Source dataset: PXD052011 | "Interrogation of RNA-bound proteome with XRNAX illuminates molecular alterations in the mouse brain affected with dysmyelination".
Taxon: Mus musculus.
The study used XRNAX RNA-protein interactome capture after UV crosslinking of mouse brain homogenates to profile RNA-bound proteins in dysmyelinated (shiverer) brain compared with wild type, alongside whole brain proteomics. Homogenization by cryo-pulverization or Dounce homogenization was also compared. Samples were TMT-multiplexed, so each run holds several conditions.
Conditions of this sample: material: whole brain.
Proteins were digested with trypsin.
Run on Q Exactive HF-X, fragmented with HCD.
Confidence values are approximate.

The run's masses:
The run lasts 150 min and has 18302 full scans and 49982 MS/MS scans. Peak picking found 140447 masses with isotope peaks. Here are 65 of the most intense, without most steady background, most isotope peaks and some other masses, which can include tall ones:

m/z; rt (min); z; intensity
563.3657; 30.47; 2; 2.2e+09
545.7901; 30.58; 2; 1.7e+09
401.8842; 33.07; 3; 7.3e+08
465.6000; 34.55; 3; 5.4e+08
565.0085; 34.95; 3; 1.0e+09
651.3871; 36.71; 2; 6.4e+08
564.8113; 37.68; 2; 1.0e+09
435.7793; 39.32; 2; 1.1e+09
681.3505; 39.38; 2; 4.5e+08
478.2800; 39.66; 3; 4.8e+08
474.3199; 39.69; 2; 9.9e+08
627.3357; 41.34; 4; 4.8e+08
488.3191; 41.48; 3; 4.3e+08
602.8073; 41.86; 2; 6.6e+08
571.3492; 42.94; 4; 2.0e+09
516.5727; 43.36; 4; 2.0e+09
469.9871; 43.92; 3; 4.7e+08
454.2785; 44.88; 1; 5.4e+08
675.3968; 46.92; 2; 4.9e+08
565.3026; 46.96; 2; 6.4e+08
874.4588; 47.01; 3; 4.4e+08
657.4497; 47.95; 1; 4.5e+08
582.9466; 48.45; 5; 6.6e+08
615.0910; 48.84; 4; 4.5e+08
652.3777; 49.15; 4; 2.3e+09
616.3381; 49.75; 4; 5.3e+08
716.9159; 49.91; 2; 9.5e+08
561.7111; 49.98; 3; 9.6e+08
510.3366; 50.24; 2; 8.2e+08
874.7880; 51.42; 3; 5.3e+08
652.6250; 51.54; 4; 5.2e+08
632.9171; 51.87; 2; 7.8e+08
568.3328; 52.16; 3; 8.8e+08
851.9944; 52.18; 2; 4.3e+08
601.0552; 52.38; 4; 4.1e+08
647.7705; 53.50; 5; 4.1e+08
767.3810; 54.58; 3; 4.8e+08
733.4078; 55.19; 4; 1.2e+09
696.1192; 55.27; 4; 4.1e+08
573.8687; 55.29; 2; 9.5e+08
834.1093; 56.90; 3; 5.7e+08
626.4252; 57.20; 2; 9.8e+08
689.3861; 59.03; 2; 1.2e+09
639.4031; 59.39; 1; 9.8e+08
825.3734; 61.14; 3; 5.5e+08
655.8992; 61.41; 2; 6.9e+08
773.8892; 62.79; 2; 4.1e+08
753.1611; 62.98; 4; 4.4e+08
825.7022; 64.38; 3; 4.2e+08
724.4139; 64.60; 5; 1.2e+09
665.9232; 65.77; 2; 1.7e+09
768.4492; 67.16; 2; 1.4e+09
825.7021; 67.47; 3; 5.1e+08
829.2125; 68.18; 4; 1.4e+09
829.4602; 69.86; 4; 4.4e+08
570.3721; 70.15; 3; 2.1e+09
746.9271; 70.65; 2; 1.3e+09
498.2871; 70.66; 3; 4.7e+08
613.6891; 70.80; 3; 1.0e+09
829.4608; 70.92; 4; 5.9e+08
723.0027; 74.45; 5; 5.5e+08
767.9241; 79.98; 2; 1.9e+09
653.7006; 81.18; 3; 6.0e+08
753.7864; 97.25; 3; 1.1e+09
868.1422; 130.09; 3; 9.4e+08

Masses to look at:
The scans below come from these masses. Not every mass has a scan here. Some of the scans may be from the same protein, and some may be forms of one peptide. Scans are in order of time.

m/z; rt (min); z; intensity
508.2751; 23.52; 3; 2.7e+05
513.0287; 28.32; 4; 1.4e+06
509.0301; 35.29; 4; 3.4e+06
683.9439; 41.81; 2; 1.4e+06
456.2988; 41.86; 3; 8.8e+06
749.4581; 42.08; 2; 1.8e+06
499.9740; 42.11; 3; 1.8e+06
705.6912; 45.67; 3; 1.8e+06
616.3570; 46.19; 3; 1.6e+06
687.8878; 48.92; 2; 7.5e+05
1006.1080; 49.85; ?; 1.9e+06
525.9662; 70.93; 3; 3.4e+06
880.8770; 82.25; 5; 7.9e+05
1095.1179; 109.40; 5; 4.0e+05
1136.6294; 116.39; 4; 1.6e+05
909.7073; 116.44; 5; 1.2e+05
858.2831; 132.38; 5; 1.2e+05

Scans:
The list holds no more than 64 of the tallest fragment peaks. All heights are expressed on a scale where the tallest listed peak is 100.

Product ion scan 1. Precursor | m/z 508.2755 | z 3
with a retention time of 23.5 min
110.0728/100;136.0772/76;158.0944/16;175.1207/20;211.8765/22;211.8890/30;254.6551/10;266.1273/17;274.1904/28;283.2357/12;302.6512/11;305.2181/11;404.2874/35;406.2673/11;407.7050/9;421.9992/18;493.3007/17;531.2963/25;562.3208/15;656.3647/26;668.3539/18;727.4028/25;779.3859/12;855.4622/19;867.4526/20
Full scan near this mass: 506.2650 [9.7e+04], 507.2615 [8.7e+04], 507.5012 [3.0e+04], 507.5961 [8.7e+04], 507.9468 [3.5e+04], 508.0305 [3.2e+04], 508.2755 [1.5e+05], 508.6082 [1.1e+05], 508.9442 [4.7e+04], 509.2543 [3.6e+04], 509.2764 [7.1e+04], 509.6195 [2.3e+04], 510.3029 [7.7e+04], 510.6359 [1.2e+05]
Interpretation: (tmtpro)-TSYAQHQQ(deam)VR [70%] / (tmtpro)-TSYAQHQ(deam)QVR [30%]
Same sequence; the site is what is uncertain.
Fragment ions, assuming the first: y1 +R = 175.1207 | y2 +V = 274.1904 | y4 +QQ(deam) = 531.2963 | y5 +H = 668.3539 | y7 +AQ = 867.4526 | b1 +(tmtpro)-T = 406.2673 | b2 +S = 493.3007 | b3 +Y = 656.3647 | b4 +A = 727.4028 | b5 +Q = 855.4622 | y1-17 = 158.0944 | y6-17 = 779.3859 | internal QH = 266.1273 | H immonium = 110.0728 | Y immonium = 136.0772 | cleaved tag = 305.2181

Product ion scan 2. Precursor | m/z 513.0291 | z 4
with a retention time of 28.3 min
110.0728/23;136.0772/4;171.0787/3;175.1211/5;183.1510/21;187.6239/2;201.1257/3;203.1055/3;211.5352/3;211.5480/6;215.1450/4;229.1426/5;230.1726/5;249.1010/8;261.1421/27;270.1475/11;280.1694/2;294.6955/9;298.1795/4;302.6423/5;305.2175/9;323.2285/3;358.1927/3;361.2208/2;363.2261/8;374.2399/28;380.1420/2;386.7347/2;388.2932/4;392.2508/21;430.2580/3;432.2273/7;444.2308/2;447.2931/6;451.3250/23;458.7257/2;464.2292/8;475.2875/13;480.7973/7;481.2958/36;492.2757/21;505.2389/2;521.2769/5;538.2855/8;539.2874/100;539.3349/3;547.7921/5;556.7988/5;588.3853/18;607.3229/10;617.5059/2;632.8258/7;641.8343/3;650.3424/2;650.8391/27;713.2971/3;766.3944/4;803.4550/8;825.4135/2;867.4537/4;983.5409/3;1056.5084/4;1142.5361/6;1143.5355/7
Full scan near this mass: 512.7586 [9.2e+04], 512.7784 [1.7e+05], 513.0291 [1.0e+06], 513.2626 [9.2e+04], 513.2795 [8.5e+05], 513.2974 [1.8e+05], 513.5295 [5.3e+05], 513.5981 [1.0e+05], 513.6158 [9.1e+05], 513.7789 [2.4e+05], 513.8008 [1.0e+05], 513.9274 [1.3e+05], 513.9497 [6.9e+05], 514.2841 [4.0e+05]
Interpretation: (tmtpro)-SM(ox)PLSTEGGGSHHK(tmtpro) [99%]
Fragment ions: y1 +K(tmtpro) = 451.3250 | y2 +H = 588.3853 | y2^2 = 294.6955 | y3^2 +H = 363.2261 | y7 = 983.5409 | y7^2 = 492.2757 | y8^2 +E = 556.7988 | y9^2 +T = 607.3229 | y10^2 +S = 650.8391 | b1 +(tmtpro)-S = 392.2508 | b2 +M(ox) = 539.2874 | y8-18^2 = 547.7921 | y10-18^2 = 641.8343 | b2-64 = 475.2875 | b2-18 = 521.2769 | internal LS = 201.1257 | internal PLS-18 = 280.1694 | internal PLS = 298.1795 | H immonium = 110.0728 | cleaved tag = 305.2175

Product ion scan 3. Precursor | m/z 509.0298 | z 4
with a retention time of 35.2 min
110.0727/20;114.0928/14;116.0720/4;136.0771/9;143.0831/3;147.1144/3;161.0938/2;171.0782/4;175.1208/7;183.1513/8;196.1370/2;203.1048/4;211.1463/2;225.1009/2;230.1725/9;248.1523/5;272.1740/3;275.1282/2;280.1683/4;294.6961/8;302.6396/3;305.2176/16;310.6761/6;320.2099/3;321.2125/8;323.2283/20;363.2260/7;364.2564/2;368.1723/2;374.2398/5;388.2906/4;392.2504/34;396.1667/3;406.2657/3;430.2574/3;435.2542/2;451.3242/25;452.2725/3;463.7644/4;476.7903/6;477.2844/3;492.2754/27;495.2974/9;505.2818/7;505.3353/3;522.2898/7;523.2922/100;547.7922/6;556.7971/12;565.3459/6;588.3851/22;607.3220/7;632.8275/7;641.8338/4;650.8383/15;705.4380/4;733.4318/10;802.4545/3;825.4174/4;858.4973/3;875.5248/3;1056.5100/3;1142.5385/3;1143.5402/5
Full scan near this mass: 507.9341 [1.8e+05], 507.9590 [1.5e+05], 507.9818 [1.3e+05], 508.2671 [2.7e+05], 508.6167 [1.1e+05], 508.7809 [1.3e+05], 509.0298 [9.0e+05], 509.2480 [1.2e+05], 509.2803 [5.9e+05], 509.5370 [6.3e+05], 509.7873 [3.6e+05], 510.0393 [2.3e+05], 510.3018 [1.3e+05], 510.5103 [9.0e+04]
Against scan 2, the neutral mass is about 16.00 Da lighter. The peaks in common include scan 2's y1, y2, y2^2, y3^2, y7^2, y8^2, y9^2 and y10^2. Shifted by that mass: scan 2's b2 to 523.2922.
Interpretation: (tmtpro)-SMPLSTEGGGSHHK(tmtpro) [99%]
Fragment ions: y1 +K(tmtpro) = 451.3242 | y2 +H = 588.3851 | y2^2 = 294.6961 | y3^2 +H = 363.2260 | y5^2 +GS = 435.2542 | y6^2 +G = 463.7644 | y7^2 +G = 492.2754 | y8^2 +E = 556.7971 | y9^2 +T = 607.3220 | y10^2 +S = 650.8383 | b1 +(tmtpro)-S = 392.2504 | b2 +M = 523.2922 | b4 +PL = 733.4318 | y8-18^2 = 547.7922 | y10-18^2 = 641.8338 | b2-18 = 505.2818 | b5-18 = 802.4545 | a1 = 364.2564 | a2 = 495.2974 | a4 = 705.4380 | internal PL-28 = 183.1513 | internal PL = 211.1463 | internal SH = 225.1009 | internal HH = 275.1282 | H immonium = 110.0727 | cleaved tag = 305.2176

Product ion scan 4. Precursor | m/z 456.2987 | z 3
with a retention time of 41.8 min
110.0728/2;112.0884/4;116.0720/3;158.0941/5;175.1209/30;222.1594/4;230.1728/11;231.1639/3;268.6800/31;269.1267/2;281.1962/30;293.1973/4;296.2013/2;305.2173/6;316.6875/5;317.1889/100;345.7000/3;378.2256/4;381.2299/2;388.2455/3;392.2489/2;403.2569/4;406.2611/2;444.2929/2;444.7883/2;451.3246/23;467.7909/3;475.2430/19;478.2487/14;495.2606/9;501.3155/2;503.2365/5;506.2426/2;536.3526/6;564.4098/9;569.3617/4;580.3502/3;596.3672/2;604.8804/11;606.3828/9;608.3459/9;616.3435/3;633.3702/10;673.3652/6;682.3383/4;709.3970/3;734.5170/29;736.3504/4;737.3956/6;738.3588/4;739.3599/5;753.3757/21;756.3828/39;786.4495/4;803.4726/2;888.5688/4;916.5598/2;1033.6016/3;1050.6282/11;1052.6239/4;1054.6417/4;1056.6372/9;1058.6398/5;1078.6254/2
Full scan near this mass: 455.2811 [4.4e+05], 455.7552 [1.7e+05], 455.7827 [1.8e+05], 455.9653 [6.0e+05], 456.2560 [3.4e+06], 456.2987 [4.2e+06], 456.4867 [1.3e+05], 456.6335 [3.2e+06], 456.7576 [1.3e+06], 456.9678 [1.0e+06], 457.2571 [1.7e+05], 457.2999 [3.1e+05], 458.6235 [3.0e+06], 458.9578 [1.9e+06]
Interpretation: (tmtpro)-RGN(deam)GLIK(tmtpro) [98%]
Fragment ions: y1 +K(tmtpro) = 451.3246 | y2 +I = 564.4098 | y4 +GL = 734.5170 | b1^2 +(tmtpro)-R = 231.1639 | b3 +GN(deam) = 633.3702 | b3^2 = 317.1889 | b4^2 +G = 345.7000 | b5 +L = 803.4726 | b6 +I = 916.5598 | b2-17 = 501.3155 | b3-17 = 616.3435 | b4-17 = 673.3652 | b5-17 = 786.4495 | a6 = 888.5688 | R-17 immonium = 112.0884 | cleaved tag = 305.2173

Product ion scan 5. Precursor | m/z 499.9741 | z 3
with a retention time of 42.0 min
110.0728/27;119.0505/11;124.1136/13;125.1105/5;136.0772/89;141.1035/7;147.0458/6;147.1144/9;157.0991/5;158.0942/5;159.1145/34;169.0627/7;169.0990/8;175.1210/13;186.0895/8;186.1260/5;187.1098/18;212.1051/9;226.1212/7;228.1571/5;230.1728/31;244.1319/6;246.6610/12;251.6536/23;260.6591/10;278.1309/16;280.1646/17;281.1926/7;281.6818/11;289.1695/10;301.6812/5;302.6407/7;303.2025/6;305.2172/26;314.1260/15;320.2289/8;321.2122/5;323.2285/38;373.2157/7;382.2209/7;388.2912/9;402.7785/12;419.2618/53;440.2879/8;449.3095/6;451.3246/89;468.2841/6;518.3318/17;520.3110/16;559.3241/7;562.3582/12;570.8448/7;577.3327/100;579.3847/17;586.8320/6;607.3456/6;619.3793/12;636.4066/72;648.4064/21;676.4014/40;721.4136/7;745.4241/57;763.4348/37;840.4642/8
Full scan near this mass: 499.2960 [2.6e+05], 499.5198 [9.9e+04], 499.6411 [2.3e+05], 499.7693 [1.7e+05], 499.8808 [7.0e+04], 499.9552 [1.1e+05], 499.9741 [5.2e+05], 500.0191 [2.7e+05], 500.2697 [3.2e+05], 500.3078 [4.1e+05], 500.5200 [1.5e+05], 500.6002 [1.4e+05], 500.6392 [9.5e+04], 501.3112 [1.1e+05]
Interpretation: (tmtpro)-NTGVSVGQK(tmtpro) [99%]
Fragment ions: y1 +K(tmtpro) = 451.3246 | y2 +Q = 579.3847 | y3 +G = 636.4066 | b1 +(tmtpro)-N = 419.2618 | b2 +T = 520.3110 | b3 +G = 577.3327 | b4 +V = 676.4014 | b5 +S = 763.4348 | y2-17 = 562.3582 | y2-17^2 = 281.6818 | y3-17 = 619.3793 | b3-18 = 559.3241 | b5-18 = 745.4241 | a4 = 648.4064 | internal GV = 157.0991 | internal GQ-28 = 158.0942 | internal VS-28 = 159.1145 | internal VS-18 = 169.0990 | internal GQ = 186.0895 | internal VS = 187.1098 | internal GVS-18 = 226.1212 | internal GVS = 244.1319 | cleaved tag = 305.2172

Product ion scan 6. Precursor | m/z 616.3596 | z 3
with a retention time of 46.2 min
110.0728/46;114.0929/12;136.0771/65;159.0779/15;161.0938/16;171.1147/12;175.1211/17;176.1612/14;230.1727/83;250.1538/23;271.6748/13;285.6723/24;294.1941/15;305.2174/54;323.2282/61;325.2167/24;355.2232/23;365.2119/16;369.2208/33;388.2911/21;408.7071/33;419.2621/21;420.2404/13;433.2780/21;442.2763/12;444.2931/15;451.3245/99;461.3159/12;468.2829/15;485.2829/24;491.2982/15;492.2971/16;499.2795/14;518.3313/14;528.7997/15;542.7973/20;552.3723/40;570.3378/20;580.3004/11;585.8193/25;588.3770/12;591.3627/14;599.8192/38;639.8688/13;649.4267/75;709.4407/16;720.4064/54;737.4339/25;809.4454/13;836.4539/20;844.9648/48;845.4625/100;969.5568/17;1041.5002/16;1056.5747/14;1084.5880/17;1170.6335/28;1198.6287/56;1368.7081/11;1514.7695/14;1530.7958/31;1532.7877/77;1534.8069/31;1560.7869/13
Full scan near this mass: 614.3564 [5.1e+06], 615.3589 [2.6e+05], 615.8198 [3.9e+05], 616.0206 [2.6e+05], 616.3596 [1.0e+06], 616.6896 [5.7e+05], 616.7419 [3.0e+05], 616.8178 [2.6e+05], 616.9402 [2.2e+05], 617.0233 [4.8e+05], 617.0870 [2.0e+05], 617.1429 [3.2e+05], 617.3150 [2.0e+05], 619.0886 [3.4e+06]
Interpretation: (tmtpro)-RFEPYSNPTK(tmtpro) [99%]
Fragment ions: y1 +K(tmtpro) = 451.3245 | y2 +T = 552.3723 | y3 +P = 649.4267 | y3^2 = 325.2167 | b1 +(tmtpro)-R = 461.3159 | b3 +FE = 737.4339 | b3^2 = 369.2208 | b5^2 +PY = 499.2795 | b6 +S = 1084.5880 | b6^2 = 542.7973 | b7 +N = 1198.6287 | b7^2 = 599.8192 | b2-17 = 591.3627 | b3-17 = 720.4064 | a3 = 709.4407 | a7 = 1170.6335 | Y immonium = 136.0771 | cleaved tag = 305.2174

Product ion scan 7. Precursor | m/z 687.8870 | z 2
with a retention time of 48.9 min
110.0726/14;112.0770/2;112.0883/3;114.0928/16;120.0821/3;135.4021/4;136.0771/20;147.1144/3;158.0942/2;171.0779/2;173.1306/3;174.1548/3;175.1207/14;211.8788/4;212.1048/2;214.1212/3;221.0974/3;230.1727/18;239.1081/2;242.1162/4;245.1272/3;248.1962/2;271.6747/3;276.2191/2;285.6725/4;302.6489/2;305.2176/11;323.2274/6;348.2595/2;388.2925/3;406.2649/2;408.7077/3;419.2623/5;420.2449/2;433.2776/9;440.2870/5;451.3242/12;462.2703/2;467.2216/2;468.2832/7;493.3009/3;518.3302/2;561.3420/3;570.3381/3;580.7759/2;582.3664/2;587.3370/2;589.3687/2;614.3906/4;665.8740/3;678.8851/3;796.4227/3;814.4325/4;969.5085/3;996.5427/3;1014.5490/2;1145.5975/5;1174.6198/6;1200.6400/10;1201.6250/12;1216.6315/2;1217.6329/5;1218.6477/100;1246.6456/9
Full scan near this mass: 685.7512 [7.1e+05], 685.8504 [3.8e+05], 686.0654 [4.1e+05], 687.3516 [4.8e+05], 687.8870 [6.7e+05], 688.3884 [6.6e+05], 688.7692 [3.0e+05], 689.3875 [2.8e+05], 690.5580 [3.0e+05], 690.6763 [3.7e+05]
Interpretation: (tmtpro)-TSFSSVTVSR [90%]
Fragment ions: y1 +R = 175.1207 | y4 +TVS = 462.2703 | y5 +V = 561.3420 | y9 = 969.5085 | b1 +(tmtpro)-T = 406.2649 | b2 +S = 493.3009 | b5 +FSS = 814.4325 | b7 +VT = 1014.5490 | b9 +VS = 1200.6400 | y1-17 = 158.0942 | y2-17 = 245.1272 | b5-18 = 796.4227 | b7-18 = 996.5427 | p-18^2 = 678.8851 | R-17 immonium = 112.0883 | F immonium = 120.0821 | cleaved tag = 305.2176

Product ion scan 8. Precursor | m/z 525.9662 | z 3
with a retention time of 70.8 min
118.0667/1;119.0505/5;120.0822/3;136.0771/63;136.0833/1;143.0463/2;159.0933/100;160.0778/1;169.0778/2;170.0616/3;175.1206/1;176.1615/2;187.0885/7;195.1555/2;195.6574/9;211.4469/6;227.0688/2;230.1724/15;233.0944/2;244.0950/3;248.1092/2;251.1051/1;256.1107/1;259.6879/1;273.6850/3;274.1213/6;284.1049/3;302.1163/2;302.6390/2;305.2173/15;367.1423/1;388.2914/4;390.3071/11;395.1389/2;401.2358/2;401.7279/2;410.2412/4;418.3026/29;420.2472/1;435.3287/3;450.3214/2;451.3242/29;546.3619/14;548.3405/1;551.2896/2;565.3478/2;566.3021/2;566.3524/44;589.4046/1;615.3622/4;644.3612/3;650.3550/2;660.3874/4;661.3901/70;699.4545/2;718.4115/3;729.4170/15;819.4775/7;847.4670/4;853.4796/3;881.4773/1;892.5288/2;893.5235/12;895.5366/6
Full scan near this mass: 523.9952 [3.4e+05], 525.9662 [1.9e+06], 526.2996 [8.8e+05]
Interpretation: (tmtpro)-IQDWYDK(tmtpro) [98%]
Fragment ions: y1 +K(tmtpro) = 451.3242 | y2 +D = 566.3524 | y3 +Y = 729.4170 | b1 +(tmtpro)-I = 418.3026 | b2 +Q = 546.3619 | b3 +D = 661.3901 | b4 +W = 847.4670 | y2-18 = 548.3405 | b3-17 = 644.3612 | a1 = 390.3071 | a4 = 819.4775 | internal QD = 244.0950 | internal DW-28 = 274.1213 | internal DW = 302.1163 | Y immonium = 136.0771 | W immonium = 159.0933 | cleaved tag = 305.2173

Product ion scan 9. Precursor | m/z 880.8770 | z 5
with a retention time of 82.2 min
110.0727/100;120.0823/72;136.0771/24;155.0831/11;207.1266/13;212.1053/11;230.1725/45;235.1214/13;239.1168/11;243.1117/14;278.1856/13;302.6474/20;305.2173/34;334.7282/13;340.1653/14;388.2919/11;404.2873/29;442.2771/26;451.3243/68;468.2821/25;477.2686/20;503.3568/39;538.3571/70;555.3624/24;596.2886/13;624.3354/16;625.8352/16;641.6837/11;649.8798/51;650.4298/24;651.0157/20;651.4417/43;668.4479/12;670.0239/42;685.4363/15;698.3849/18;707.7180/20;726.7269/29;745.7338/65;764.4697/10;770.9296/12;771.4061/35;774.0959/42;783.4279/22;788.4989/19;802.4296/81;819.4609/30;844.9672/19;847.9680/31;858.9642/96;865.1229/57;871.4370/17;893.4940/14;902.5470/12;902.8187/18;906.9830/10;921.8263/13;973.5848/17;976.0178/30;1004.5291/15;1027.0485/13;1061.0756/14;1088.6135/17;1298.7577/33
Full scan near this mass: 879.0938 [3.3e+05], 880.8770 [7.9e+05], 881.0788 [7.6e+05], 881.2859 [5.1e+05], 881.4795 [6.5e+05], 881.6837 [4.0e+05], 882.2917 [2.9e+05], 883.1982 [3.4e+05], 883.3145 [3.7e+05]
Interpretation: (tmtpro)-GDFFPPERPQQLPHGLGGIGMGLGPGGQPIDANHLSK(tmtpro) [99%]
Fragment ions: y1 +K(tmtpro) = 451.3243 | y2 +S = 538.3571 | y3 +L = 651.4417 | y4 +H = 788.4989 | y5 +N = 902.5470 | y6 +A = 973.5848 | y7 +D = 1088.6135 | y9 +PI = 1298.7577 | y9^2 = 649.8798 | y12^2 +GGQ = 770.9296 | y13^2 +P = 819.4609 | y14^2 +G = 847.9680 | y18^2 = 1027.0485 | b2 +(tmtpro)-GD = 477.2686 | b3 +F = 624.3354 | b4 +F = 771.4061 | b8^2 = 625.8352 | b12^2 = 858.9642 | b14^2 +PH = 976.0178 | b14^3 = 651.0157 | b15^2 +G = 1004.5291 | b15^3 = 670.0239 | b16^2 +L = 1061.0756 | b16^3 = 707.7180 | b17^3 +G = 726.7269 | b18^3 +G = 745.7338 | b19^3 +I = 783.4279 | b20^3 +G = 802.4296 | b22^3 +MG = 865.1229 | b23^3 +L = 902.8187 | b24^3 +G = 921.8263 | internal GP = 155.0831 | internal PH-28 = 207.1266 | internal GPG = 212.1053 | internal PH = 235.1214 | internal GGQ = 243.1117 | internal PGGQ = 340.1653 | H immonium = 110.0727 | F immonium = 120.0823 | cleaved tag = 305.2173

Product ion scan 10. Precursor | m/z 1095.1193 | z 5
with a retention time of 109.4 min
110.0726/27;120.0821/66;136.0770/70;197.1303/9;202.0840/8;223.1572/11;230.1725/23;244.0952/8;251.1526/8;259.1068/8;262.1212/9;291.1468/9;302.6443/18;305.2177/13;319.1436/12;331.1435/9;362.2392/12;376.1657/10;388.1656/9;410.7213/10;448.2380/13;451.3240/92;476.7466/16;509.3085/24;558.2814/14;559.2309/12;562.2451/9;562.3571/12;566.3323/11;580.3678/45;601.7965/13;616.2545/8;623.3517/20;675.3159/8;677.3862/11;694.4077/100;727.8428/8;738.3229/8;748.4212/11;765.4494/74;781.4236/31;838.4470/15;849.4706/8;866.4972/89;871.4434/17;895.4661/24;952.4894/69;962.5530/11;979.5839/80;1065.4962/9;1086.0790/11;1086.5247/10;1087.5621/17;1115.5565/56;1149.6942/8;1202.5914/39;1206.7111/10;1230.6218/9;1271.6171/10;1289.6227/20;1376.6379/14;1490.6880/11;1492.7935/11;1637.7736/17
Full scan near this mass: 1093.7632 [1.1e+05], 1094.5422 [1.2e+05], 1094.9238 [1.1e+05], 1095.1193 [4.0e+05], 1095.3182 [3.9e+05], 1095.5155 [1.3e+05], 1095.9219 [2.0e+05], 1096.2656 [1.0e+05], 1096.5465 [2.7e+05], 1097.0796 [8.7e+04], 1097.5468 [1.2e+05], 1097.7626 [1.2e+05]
Interpretation: unidentified

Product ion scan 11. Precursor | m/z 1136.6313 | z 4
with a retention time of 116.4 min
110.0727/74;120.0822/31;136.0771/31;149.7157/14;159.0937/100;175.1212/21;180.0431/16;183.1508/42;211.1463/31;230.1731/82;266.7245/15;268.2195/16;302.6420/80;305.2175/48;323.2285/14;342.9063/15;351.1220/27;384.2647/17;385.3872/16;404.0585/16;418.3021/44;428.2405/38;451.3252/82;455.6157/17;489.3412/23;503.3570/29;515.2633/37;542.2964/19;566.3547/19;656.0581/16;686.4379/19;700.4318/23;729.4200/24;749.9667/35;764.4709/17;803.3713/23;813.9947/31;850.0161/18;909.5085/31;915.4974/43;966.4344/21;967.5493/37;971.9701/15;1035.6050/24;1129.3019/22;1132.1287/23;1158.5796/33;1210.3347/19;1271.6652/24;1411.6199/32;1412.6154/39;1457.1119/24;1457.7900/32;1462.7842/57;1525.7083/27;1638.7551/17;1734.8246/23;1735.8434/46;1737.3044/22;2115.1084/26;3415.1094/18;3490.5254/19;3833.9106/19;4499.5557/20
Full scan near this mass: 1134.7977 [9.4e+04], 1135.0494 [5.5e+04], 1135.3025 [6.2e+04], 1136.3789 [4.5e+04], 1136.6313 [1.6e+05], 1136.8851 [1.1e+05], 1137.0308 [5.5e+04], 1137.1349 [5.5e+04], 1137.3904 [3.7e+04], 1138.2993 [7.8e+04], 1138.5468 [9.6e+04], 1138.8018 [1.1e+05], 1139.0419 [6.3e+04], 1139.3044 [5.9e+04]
Interpretation: (tmtpro)-LASYLDK(tmtpro)VQALEEANNDLENK(tmtpro)IQDWYDK(tmtpro) isolated at M+1 [65%] / (tmtpro)-LASYLDK(tmtpro)VQALEEANN(deam)DLENK(tmtpro)IQDWYDK(tmtpro) [10%] / (tmtpro)-LASYLDK(tmtpro)VQALEEAN(deam)NDLENK(tmtpro)IQDWYDK(tmtpro) [10%] / other [15%]
The 1 Da shift has two readings: isotope or deamidation.
Fragment ions, assuming the first: y1 +K(tmtpro) = 451.3252 | y2 +D = 566.3547 | y3 +Y = 729.4200 | y4 +W = 915.4974 | y6 +QD = 1158.5796 | y7 +I = 1271.6652 | y9^2 +NK(tmtpro) = 909.5085 | b1 +(tmtpro)-L = 418.3021 | b2 +A = 489.3412 | b6 = 967.5493 | b7^2 +K(tmtpro) = 700.4318 | b8^2 +V = 749.9667 | b9^2 +Q = 813.9947 | p-17^4 = 1132.1287 | Y immonium = 136.0771 | W immonium = 159.0937 | cleaved tag = 305.2175

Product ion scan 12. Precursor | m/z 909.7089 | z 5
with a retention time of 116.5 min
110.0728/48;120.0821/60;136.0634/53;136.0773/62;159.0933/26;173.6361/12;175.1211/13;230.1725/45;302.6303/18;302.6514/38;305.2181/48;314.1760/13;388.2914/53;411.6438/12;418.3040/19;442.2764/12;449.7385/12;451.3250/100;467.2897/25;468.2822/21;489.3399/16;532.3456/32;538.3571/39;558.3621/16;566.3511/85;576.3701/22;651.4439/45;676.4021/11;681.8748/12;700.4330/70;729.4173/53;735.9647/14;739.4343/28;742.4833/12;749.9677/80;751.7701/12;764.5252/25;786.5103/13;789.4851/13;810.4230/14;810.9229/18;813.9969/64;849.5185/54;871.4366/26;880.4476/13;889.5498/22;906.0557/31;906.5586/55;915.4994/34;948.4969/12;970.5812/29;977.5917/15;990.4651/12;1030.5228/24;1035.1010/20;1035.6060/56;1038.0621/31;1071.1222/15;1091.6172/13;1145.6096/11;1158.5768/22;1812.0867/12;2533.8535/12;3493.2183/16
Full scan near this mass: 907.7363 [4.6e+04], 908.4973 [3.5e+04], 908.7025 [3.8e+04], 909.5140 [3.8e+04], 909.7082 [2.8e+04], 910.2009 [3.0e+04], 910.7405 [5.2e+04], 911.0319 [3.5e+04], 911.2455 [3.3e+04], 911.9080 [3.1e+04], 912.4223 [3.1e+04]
Interpretation: (tmtpro)-LASYLDK(tmtpro)VQALEEANNDLENK(tmtpro)IQDWYDK(tmtpro) isolated at M+2 [60%] / (tmtpro)-LASYLDK(tmtpro)VQALEEANN(deam)DLENK(tmtpro)IQDWYDK(tmtpro) isolated at M+1 [20%] / (tmtpro)-LASYLDK(tmtpro)VQALEEANNDLEN(deam)K(tmtpro)IQDWYDK(tmtpro) isolated at M+1 [15%]
The 1 Da shift has two readings: isotope or deamidation.
Fragment ions, assuming the first: y1 +K(tmtpro) = 451.3250 | y2 +D = 566.3511 | y3 +Y = 729.4173 | y4 +W = 915.4994 | y5 +D = 1030.5228 | y6 +Q = 1158.5768 | b1 +(tmtpro)-L = 418.3040 | b2 +A = 489.3399 | b3 +S = 576.3701 | b4 +Y = 739.4343 | b7^2 +LDK(tmtpro) = 700.4330 | b8^2 +V = 749.9677 | b9^2 +Q = 813.9969 | b10^2 +A = 849.5185 | b11^2 +L = 906.0557 | b12^2 +E = 970.5812 | b13^2 +E = 1035.1010 | y4-17^2 = 449.7385 | b3-18 = 558.3621 | internal ALE = 314.1760 | internal ENK(tmtpro) = 676.4021 | internal LENK(tmtpro) = 789.4851 | Y immonium = 136.0773 | W immonium = 159.0933 | cleaved tag = 305.2181 | b11^2 isotope = 906.5586 | b13^2 isotope = 1035.6060

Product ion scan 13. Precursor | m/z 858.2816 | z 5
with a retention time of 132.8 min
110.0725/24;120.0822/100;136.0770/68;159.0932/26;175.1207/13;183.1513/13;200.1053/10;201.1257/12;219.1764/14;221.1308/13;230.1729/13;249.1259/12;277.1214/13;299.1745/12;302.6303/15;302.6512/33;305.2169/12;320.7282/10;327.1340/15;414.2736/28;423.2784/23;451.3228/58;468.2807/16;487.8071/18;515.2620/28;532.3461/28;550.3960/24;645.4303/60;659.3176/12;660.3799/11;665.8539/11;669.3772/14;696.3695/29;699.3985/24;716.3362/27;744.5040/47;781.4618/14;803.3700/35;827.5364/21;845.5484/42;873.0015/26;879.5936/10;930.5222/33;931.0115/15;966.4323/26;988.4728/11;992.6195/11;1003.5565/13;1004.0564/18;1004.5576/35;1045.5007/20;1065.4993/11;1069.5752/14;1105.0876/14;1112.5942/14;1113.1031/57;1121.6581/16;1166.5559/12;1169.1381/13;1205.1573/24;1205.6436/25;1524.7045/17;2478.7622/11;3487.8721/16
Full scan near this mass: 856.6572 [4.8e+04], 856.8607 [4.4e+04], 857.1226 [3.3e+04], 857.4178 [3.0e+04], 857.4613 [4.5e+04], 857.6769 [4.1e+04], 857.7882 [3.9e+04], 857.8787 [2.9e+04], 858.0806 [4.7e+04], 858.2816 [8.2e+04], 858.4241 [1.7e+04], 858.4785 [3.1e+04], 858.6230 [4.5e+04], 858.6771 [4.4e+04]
Interpretation: (tmtpro)-GIGIVTFEQSIEAVQAISMFN(deam)GQLLFDRPMHVK(tmtpro) isolated at M+2 [60%] / (tmtpro)-GIGIVTFEQSIEAVQAISMFNGQLLFDRPMHVK(tmtpro) isolated at M+3 [25%] / other [15%]
The 1 Da shift has two readings: isotope or deamidation.
Fragment ions, assuming the first: y1 +K(tmtpro) = 451.3228 | y2 +V = 550.3960 | y12^2 = 873.0015 | y13^2 +N(deam) = 930.5222 | y14^2 +F = 1004.0564 | y15^2 +M = 1069.5752 | y16^2 +S = 1113.1031 | y18^2 +AI = 1205.1573 | b3 +(tmtpro)-GIG = 532.3461 | b4 +I = 645.4303 | b5 +V = 744.5040 | b6 +T = 845.5484 | b7 +F = 992.6195 | b8 +E = 1121.6581 | b6-18 = 827.5364 | internal AVQ = 299.1745 | H immonium = 110.0725 | F immonium = 120.0822 | cleaved tag = 305.2169 | y14^2 isotope = 1004.5576

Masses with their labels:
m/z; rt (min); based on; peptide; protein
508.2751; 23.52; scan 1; (tmtpro)-TSYAQHQQ(deam)VR (site uncertain); Rps3a
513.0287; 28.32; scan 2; (tmtpro)-SM(ox)PLSTEGGGSHHK(tmtpro); Hnrnpll
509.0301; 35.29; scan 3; (tmtpro)-SMPLSTEGGGSHHK(tmtpro); Hnrnpll
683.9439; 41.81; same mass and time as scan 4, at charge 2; (tmtpro)-RGN(deam)GLIK(tmtpro); Rps16
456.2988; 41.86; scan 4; (tmtpro)-RGN(deam)GLIK(tmtpro); Rps16
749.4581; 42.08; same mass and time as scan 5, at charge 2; (tmtpro)-NTGVSVGQK(tmtpro); Opcml
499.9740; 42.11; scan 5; (tmtpro)-NTGVSVGQK(tmtpro); Opcml
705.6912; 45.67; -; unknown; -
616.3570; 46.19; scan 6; (tmtpro)-RFEPYSNPTK(tmtpro); Hnrnpm
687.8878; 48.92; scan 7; (tmtpro)-TSFSSVTVSR; -
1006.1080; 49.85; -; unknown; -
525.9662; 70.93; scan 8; (tmtpro)-IQDWYDK(tmtpro); KRT9 of Homo sapiens (or a close relative), a contaminant
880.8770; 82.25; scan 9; (tmtpro)-GDFFPPERPQQLPHGLGGIGMGLGPGGQPIDANHLSK(tmtpro); Hnrnpm
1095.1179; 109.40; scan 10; unknown; -
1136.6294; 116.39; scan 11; (tmtpro)-LASYLDK(tmtpro)VQALEEANNDLENK(tmtpro)IQDWYDK(tmtpro) isolated at M+1 (uncertain); KRT9 of Homo sapiens (or a close relative), a contaminant
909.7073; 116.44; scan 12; (tmtpro)-LASYLDK(tmtpro)VQALEEANNDLENK(tmtpro)IQDWYDK(tmtpro) isolated at M+2 (uncertain); KRT9 of Homo sapiens (or a close relative), a contaminant
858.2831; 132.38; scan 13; (tmtpro)-GIGIVTFEQSIEAVQAISMFN(deam)GQLLFDRPMHVK(tmtpro) isolated at M+2 (uncertain); Hnrnpm

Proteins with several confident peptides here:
- Scans 6, 9 and 13: 3 peptides of Heterogeneous nuclear ribonucleoprotein M (Hnrnpm, Q9D0E1). These scans cover residues 59-68, 244-276 and 285-321 of its 729 residues.
- Scans 8, 11 and 12: 2 peptides of Keratin, type I cytoskeletal 9 (KRT9, P35527, Homo sapiens), a common contaminant. These scans cover residues 164-191 of its 623 residues.